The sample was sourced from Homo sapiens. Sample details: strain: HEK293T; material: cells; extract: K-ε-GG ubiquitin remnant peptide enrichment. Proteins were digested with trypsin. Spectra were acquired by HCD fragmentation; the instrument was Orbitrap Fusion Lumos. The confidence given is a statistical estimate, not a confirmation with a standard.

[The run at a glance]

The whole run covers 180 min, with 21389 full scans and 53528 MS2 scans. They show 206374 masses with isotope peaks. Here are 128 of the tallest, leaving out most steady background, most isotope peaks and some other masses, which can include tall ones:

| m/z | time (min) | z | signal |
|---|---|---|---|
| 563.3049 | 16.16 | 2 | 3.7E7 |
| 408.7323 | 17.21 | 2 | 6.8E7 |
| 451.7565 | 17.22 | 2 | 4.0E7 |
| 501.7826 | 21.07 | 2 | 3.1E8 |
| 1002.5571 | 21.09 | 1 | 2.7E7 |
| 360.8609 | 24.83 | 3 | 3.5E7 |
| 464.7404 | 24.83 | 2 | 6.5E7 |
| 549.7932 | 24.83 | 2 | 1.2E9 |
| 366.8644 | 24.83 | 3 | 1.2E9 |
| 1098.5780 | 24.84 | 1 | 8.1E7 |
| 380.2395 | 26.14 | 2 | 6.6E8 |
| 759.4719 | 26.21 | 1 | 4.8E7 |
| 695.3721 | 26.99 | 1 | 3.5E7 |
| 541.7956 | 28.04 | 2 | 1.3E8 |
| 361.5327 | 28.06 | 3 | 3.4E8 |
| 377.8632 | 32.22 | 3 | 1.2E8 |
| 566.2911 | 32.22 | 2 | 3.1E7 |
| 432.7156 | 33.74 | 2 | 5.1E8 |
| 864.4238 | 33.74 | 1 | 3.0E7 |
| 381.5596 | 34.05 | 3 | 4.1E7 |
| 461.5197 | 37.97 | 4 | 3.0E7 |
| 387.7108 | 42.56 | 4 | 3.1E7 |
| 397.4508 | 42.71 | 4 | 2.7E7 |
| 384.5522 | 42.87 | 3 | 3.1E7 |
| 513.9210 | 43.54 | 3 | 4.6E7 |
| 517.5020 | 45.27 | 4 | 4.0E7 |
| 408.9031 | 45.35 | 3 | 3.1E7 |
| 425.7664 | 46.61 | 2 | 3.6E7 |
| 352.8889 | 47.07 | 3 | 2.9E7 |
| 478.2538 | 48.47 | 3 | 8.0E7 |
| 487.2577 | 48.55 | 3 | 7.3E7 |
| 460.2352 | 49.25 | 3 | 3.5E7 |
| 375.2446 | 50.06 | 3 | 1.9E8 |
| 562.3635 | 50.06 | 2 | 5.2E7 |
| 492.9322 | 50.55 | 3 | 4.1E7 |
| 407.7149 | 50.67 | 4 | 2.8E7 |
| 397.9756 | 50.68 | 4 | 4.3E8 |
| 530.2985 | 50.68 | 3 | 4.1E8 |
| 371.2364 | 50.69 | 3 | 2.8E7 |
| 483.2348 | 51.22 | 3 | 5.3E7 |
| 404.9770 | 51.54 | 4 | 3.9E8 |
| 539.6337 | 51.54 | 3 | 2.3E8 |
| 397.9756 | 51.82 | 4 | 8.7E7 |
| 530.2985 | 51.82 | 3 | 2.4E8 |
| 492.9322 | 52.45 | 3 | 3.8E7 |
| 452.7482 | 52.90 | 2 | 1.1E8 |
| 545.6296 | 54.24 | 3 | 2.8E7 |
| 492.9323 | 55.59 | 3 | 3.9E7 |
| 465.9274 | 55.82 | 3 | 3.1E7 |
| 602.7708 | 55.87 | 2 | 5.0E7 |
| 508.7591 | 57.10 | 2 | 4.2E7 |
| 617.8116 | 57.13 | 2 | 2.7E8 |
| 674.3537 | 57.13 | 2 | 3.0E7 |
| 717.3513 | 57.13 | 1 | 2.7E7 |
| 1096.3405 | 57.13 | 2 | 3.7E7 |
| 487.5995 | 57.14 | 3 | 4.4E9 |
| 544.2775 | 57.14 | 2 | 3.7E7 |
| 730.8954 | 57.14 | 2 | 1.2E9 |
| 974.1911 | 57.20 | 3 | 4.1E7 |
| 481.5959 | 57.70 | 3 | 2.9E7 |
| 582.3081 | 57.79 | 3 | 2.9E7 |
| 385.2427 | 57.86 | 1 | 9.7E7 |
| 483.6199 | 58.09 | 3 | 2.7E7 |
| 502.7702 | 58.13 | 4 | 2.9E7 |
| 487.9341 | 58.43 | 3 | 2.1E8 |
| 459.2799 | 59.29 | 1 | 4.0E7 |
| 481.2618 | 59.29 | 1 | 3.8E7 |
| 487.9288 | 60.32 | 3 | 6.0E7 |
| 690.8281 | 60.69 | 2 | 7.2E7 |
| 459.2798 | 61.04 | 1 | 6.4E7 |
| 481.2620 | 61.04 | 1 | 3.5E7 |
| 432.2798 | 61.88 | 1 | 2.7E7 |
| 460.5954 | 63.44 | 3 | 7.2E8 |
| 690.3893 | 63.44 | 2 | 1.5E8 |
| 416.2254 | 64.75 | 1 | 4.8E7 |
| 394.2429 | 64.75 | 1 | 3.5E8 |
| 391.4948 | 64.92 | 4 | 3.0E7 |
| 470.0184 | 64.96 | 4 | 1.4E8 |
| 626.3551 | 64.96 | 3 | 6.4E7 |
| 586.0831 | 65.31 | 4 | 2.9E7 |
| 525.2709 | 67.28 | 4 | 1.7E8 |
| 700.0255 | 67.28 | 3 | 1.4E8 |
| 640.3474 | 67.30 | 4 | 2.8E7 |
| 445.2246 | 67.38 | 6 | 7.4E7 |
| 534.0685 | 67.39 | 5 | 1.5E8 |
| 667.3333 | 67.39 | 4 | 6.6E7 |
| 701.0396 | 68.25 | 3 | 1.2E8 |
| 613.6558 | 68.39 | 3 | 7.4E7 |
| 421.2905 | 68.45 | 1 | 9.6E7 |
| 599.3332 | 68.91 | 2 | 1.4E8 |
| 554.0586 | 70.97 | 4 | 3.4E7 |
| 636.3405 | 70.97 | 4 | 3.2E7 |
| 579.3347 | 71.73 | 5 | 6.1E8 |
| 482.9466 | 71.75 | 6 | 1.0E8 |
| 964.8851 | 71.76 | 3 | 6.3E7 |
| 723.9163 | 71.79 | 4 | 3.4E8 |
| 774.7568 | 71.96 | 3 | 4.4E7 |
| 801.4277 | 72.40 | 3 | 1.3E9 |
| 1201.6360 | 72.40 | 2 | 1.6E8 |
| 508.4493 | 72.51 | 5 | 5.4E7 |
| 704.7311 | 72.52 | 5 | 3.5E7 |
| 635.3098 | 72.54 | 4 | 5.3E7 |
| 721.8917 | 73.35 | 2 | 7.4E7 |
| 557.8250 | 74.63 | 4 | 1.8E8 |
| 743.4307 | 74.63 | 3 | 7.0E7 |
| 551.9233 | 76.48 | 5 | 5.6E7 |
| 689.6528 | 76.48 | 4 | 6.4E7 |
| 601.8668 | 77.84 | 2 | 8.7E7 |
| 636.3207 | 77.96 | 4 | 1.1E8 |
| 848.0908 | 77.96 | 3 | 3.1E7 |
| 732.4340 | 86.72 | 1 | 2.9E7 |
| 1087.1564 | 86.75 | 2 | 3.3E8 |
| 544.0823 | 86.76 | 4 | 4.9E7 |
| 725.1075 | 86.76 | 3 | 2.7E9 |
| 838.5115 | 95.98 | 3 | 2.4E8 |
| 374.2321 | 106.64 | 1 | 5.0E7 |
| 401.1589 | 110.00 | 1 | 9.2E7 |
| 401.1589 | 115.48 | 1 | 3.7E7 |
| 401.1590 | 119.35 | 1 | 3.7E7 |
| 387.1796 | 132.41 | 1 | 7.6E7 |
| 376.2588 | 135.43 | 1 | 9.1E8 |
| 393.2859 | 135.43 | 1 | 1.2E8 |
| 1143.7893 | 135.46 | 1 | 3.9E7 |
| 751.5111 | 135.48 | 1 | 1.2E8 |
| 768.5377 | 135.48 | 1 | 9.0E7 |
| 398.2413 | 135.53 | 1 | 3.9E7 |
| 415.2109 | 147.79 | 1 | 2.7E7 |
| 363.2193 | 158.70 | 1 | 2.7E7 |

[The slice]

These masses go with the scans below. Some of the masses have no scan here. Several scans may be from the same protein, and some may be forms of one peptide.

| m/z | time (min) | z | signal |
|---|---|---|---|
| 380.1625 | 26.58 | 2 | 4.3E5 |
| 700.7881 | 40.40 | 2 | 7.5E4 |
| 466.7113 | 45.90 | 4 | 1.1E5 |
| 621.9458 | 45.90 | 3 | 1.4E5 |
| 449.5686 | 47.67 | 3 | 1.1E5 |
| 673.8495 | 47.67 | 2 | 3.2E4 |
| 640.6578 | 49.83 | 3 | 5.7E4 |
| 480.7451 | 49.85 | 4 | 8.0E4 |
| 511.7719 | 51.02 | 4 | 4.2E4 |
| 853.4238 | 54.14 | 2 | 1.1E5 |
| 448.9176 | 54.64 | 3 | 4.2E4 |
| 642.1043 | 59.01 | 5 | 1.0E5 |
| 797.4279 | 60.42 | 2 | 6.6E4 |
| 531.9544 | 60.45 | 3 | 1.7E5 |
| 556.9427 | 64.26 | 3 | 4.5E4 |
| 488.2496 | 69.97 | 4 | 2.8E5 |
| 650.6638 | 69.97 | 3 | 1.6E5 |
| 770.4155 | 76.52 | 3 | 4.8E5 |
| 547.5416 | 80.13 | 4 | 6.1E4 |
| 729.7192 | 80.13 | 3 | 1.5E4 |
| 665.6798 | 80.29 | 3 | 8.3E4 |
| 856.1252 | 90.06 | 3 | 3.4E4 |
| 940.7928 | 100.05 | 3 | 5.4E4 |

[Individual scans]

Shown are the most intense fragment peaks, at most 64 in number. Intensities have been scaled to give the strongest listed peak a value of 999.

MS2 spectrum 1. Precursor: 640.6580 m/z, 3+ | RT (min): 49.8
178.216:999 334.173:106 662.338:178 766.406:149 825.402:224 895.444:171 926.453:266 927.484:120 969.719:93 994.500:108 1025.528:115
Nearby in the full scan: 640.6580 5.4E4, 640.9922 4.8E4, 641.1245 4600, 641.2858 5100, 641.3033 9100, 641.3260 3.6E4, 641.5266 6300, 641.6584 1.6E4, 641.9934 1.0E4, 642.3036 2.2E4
Fragment annotation: 662.338 y4 | 825.402 y5 | 926.453 y6 | 1025.528 y7 | 334.173 b6²⁺ | 766.406 b7 | 895.444 b8 | 994.500 b9
Match: MNRPAPVEVTYK[+114.0429]NMR
Chance of being right: 90%
Could also be: -
From: Protein tyrosine phosphatase type IVA 1 (PTP4A1, Q93096)

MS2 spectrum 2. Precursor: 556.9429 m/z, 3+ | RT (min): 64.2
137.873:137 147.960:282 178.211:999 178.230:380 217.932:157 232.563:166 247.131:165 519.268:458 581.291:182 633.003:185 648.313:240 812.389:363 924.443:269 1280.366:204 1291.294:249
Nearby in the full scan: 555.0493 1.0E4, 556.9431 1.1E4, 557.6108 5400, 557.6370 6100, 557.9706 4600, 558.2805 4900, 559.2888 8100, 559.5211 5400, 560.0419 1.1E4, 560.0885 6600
Fragment annotation: 519.268 y4 | 648.313 y5 | 924.443 y7
Match: K[+114.0429]WNTTLYEGTWR
Chance of being right: 90%
Could also be: -
From: Calpain-1 catalytic subunit (CAPN1, P07384)

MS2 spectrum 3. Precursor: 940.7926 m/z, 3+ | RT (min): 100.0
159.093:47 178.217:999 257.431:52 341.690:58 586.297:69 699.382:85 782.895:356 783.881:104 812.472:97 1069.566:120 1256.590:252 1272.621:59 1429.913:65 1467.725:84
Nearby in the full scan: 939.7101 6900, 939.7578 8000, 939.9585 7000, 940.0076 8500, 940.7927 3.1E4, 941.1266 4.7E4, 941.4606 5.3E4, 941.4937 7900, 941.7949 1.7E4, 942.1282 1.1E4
Fragment annotation: 586.297 y4 | 699.382 y5 | 812.472 y6 | 1069.566 y8 | 1467.725 y11 | 782.895 y12²⁺ | 1256.590 b10 | 159.093 immonium W
Match: [-17.0265]-QKPNLGK[+114.0429]YDDPPDWQEILTYFR
Chance of being right: 50%
Could also be: [-17.0265]-QK[+114.0429]PNLGKYDDPPDWQEILTYFR (prob. 40%)
From: ATP-binding cassette sub-family E member 1 (ABCE1, P61221)

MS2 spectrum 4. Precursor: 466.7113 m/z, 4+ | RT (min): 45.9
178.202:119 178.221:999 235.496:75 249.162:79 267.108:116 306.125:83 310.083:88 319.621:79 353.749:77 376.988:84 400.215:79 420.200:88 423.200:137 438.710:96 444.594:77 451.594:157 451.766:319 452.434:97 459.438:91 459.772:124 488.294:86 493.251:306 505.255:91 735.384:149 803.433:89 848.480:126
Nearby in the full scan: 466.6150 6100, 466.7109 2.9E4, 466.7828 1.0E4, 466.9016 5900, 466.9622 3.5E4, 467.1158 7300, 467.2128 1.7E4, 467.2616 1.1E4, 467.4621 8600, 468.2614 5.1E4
Fragment annotation: 493.251 y4 | 735.384 y5 | 848.480 y6 | 267.108 b2 | 423.200 b4 | 306.125 b3-H2O
Match: HEGVSC[+57.0215]DAC[+57.0215]LK[+114.0429]GNFR
Chance of being right: 90%
Could also be: -
From: E3 ubiquitin-protein ligase KCMF1 (KCMF1, Q9P0J7)

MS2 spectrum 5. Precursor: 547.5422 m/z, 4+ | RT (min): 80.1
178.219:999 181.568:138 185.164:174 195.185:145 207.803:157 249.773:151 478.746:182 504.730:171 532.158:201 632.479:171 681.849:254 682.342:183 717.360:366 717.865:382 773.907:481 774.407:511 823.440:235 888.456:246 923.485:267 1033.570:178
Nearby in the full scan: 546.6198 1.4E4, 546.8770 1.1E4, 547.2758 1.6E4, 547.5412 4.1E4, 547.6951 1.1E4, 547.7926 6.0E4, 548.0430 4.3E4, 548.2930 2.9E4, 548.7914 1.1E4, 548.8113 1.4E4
Fragment annotation: 681.849 y10²⁺ | 717.360 y11²⁺ | 773.907 y12²⁺ | 823.440 y13²⁺ | 923.485 y15²⁺ | 185.164 a2 | 717.865 y11²⁺ M+1 | 774.407 y12²⁺ M+1
Match: VLEAEVLALK[+114.0429]MAEESERR
Chance of being right: 90%
Could also be: -
From: Merlin (NF2, P35240)

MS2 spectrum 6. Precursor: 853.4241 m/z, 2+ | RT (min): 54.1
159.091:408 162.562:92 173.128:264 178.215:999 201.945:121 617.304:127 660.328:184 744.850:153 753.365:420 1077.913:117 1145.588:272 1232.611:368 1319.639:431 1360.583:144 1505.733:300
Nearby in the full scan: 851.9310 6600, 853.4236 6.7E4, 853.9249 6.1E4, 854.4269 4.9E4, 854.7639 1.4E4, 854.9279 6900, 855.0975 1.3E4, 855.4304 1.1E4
Fragment annotation: 1145.588 y9 | 1232.611 y10 | 1319.639 y11 | 660.328 y11²⁺ | 1505.733 y12 | 753.365 y12²⁺ | 744.850 y12-NH3²⁺ | 173.128 a2 | 159.091 immonium W
Match: TVWSSGDDK[+114.0429]EQLVK
Chance of being right: 60%
Could also be: TVWSSGDDKEQLVK[+114.0429] (prob. 25%)
From: Kunitz-type protease inhibitor 2 (SPINT2, O43291)

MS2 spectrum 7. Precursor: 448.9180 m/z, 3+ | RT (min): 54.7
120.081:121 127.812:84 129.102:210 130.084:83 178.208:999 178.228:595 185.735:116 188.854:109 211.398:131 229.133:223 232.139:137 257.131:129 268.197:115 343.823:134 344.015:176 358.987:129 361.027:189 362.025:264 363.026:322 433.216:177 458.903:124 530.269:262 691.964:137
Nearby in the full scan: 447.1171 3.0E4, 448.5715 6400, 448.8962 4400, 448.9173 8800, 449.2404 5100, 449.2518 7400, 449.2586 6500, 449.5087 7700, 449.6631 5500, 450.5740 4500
Fragment annotation: 232.139 y2 | 433.216 y5 | 530.269 y6 | 120.081 immonium F
Match: GFK[+114.0429]GLVVPSGGGR
Chance of being right: 90%
Could also be: -
From: Nuclear pore complex protein Nup50 (NUP50, Q9UKX7)

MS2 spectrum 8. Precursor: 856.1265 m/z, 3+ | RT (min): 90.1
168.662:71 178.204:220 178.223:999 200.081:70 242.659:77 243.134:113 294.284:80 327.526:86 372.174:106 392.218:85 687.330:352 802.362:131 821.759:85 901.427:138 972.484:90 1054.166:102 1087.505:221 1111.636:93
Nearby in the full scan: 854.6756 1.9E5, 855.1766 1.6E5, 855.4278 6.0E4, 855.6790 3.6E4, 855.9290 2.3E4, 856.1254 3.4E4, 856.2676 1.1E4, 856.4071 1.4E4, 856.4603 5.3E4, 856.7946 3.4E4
Fragment annotation: 687.330 y6 | 802.362 y7 | 901.427 y8 | 1087.505 y10 | 243.134 b2 | 372.174 b3
Match: LEELLTK[+114.0429]QLLALDAVDPQGEEK
Chance of being right: 90%
Could also be: -
From: BAG family molecular chaperone regulator 5 (BAG5, Q9UL15)

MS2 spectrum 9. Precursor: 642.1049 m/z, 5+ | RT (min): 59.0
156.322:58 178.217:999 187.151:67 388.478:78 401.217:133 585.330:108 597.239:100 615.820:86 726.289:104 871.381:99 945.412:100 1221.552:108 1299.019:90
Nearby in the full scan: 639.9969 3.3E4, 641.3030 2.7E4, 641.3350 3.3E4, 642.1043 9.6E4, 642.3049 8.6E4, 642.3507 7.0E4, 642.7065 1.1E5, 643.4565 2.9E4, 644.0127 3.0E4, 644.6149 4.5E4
Fragment annotation: 401.217 y3 | 945.412 y8 | 1221.552 y10 | 597.239 b5 | 726.289 b6
Match: IHEGC[+57.0215]EEPATHNALAK[+114.0429]IYIDSNNNPER
Chance of being right: 60%
Could also be: -
From: Clathrin heavy chain 1 (CLTC, Q00610), if the peptide is right

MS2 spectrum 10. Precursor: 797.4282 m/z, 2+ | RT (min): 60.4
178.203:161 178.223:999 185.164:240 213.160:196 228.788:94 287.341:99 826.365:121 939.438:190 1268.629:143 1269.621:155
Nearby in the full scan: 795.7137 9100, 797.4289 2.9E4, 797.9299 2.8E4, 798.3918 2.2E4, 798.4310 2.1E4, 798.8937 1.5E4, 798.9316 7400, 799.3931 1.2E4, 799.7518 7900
Fragment annotation: 826.365 y7 | 939.438 y8 | 1268.629 y10 | 213.160 b2 | 185.164 a2 | 1269.621 y10 M+1
Match: LVLSK[+114.0429]LYEEGSNK
Chance of being right: 90%
Could also be: -
From: Proteasome subunit alpha type-3 (PSMA3, P25788)

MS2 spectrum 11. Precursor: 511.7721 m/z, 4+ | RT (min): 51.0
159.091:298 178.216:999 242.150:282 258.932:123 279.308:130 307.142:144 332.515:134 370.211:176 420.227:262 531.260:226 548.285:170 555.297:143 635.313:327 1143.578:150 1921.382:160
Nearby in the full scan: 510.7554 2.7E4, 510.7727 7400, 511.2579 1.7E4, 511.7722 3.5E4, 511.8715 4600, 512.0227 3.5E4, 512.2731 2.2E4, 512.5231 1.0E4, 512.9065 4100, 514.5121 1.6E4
Fragment annotation: 307.142 y2 | 420.227 y3 | 548.285 y4 | 635.313 y5 | 242.150 b2 | 370.211 b3 | 531.260 y4-NH3 | 159.091 immonium W
Match: LQQIK[+114.0429]EKPSGWSQIC[+57.0215]K
Chance of being right: 50%
Could also be: LQQIKEK[+114.0429]PSGWSQIC[+57.0215]K (prob. 40%)
From: Integrator complex subunit 2 (INTS2, Q9H0H0)

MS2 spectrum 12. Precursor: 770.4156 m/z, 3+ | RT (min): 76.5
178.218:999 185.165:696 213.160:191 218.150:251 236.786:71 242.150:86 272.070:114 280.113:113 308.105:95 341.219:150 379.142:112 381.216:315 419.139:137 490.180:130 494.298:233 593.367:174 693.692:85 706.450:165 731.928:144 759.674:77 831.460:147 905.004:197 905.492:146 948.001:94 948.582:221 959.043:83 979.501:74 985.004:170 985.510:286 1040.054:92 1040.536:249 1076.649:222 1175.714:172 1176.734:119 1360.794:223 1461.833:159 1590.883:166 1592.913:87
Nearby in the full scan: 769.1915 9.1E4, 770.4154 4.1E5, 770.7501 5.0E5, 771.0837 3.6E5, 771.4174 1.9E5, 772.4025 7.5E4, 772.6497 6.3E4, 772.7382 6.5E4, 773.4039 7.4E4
Fragment annotation: 218.150 y2 | 381.216 y3 | 494.298 y4 | 593.367 y5 | 706.450 y6 | 948.582 y7 | 1076.649 y8 | 1175.714 y9 | 1360.794 y11 | 1461.833 y12 | 1590.883 y13 | 831.460 y14²⁺ | 905.004 y15²⁺ | 985.004 y16²⁺ | 213.160 b2 | 341.219 b3 | 1040.536 y17-NH3²⁺ | 185.165 a2 | 242.150 internal-IQ | 280.113 internal-C[+57.0215]F-CO | 308.105 internal-C[+57.0215]F | 379.142 internal-C[+57.0215]FA | 985.510 y16²⁺ M+1
Match: VIQC[+57.0215]FAETGQVQK[+114.0429]IVLYAK
Chance of being right: 99%
Could also be: -
From: Clathrin heavy chain 1 (CLTC, Q00610)

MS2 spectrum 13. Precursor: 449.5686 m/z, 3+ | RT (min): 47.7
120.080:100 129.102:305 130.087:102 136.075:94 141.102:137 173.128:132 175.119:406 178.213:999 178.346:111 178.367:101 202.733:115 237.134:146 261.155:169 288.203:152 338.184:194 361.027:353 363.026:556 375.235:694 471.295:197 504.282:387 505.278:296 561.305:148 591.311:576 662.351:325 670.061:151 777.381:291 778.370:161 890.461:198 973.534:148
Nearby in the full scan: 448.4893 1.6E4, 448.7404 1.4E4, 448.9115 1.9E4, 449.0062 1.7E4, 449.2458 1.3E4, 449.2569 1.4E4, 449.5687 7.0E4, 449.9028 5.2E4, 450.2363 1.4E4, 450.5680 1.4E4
Fragment annotation: 175.119 y1 | 288.203 y2 | 375.235 y3 | 504.282 y4 | 591.311 y5 | 662.351 y6 | 777.381 y7 | 890.461 y8
Match: VDK[+114.0429]LDASESLR
Chance of being right: 99%
Could also be: -
From: Clathrin heavy chain 1 (CLTC, Q00610)

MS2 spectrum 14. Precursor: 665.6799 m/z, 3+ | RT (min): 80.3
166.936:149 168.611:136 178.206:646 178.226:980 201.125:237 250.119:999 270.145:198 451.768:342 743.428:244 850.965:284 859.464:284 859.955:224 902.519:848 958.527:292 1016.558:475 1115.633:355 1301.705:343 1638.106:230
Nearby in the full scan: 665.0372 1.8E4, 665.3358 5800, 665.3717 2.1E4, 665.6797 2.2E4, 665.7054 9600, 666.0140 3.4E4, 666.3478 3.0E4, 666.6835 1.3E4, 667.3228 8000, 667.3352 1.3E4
Fragment annotation: 902.519 y6 | 451.768 y6²⁺ | 1016.558 y7 | 1115.633 y8 | 1301.705 y9 | 859.464 y13²⁺ | 850.965 y13-NH3²⁺ | 250.119 a2 | 270.145 internal-PAT
Match: NYPATFWVNPQFK[+114.0429]IR
Chance of being right: 90%
Could also be: -
From: Calpain-1 catalytic subunit (CAPN1, P07384)

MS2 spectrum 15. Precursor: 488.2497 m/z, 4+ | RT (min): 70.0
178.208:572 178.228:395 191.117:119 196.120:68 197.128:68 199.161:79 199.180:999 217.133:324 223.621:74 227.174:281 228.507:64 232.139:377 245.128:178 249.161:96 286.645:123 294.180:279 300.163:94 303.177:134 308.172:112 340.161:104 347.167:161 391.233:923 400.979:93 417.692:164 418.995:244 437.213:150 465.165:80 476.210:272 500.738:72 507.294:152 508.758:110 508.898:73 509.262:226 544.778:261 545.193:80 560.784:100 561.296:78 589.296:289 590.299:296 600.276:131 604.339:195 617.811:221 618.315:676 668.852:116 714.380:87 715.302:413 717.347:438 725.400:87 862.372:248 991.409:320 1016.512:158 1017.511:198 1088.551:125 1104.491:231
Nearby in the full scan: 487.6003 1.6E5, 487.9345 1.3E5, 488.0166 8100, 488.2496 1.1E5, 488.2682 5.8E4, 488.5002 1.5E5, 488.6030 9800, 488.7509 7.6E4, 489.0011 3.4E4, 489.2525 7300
Fragment annotation: 294.180 y2 | 391.233 y3 | 196.120 y3²⁺ | 604.339 y5 | 308.172 b3 | 437.213 b4 | 600.276 b5 | 715.302 b6 | 862.372 b7 | 991.409 b8 | 1104.491 b9 | 545.193 internal-HEYD
Match: GIHEYDFEIK[+114.0429]NVPFK
Chance of being right: 99%
Could also be: -
From: Guanine nucleotide-binding protein subunit alpha-13 (GNA13, Q14344)

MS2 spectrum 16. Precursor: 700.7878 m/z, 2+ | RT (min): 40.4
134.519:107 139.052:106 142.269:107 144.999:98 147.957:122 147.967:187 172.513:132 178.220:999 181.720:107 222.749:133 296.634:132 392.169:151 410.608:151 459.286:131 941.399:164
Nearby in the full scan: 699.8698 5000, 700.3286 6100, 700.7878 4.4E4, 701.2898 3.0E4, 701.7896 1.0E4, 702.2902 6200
Fragment annotation: 392.169 y3 | 941.399 y6
Match: [+42.0106]-SSNEC[+57.0215]FK[+114.0429]C[+57.0215]GR
Chance of being right: 60%
Could also be: -
From: CCHC-type zinc finger nucleic acid binding protein (CNBP, P62633), if the peptide is right

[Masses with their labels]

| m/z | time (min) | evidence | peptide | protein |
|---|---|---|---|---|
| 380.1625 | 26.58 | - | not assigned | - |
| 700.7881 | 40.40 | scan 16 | [+42.0106]-SSNEC[+57.0215]FK[+114.0429]C[+57.0215]GR (uncertain) | CNBP, if the peptide is right |
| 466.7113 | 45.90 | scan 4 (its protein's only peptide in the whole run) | HEGVSC[+57.0215]DAC[+57.0215]LK[+114.0429]GNFR | KCMF1 (rests on one peptide) |
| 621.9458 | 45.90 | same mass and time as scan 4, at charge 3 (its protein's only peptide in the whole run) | HEGVSC[+57.0215]DAC[+57.0215]LK[+114.0429]GNFR | KCMF1 (rests on one peptide) |
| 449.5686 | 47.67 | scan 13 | VDK[+114.0429]LDASESLR | CLTC |
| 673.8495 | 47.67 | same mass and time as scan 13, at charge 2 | VDK[+114.0429]LDASESLR | CLTC |
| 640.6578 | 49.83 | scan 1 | MNRPAPVEVTYK[+114.0429]NMR | PTP4A1 |
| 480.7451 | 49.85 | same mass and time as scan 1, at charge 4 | MNRPAPVEVTYK[+114.0429]NMR | PTP4A1 |
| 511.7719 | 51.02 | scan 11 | LQQIK[+114.0429]EKPSGWSQIC[+57.0215]K (site uncertain) | INTS2 |
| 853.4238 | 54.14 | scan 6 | TVWSSGDDK[+114.0429]EQLVK (site uncertain) | SPINT2 |
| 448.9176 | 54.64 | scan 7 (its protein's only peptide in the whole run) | GFK[+114.0429]GLVVPSGGGR | NUP50 (rests on one peptide) |
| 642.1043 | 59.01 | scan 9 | IHEGC[+57.0215]EEPATHNALAK[+114.0429]IYIDSNNNPER (uncertain) | CLTC, if the peptide is right |
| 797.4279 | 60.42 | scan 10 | LVLSK[+114.0429]LYEEGSNK | PSMA3 |
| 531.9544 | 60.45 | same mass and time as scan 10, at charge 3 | LVLSK[+114.0429]LYEEGSNK | PSMA3 |
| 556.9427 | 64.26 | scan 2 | K[+114.0429]WNTTLYEGTWR | CAPN1 |
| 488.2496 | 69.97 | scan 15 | GIHEYDFEIK[+114.0429]NVPFK | GNA13 |
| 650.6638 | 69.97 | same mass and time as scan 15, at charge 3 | GIHEYDFEIK[+114.0429]NVPFK | GNA13 |
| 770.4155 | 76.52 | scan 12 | VIQC[+57.0215]FAETGQVQK[+114.0429]IVLYAK | CLTC |
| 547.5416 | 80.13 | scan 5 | VLEAEVLALK[+114.0429]MAEESERR | NF2 |
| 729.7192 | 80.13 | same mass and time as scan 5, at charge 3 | VLEAEVLALK[+114.0429]MAEESERR | NF2 |
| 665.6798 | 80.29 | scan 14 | NYPATFWVNPQFK[+114.0429]IR | CAPN1 |
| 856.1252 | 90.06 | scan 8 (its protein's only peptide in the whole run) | LEELLTK[+114.0429]QLLALDAVDPQGEEK | BAG5 (rests on one peptide) |
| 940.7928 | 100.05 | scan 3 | [-17.0265]-QKPNLGK[+114.0429]YDDPPDWQEILTYFR (site uncertain) | ABCE1 |

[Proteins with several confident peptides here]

- Scans 2 and 14: 2 peptides of Calpain-1 catalytic subunit (CAPN1, P07384). These scans cover residues 365-376 and 386-400 of its 714 residues.
- Scans 12 and 13: 2 peptides of Clathrin heavy chain 1 (CLTC, Q00610). These scans cover residues 488-506 and 1610-1620 of its 1675 residues. Scan 9 may belong here too.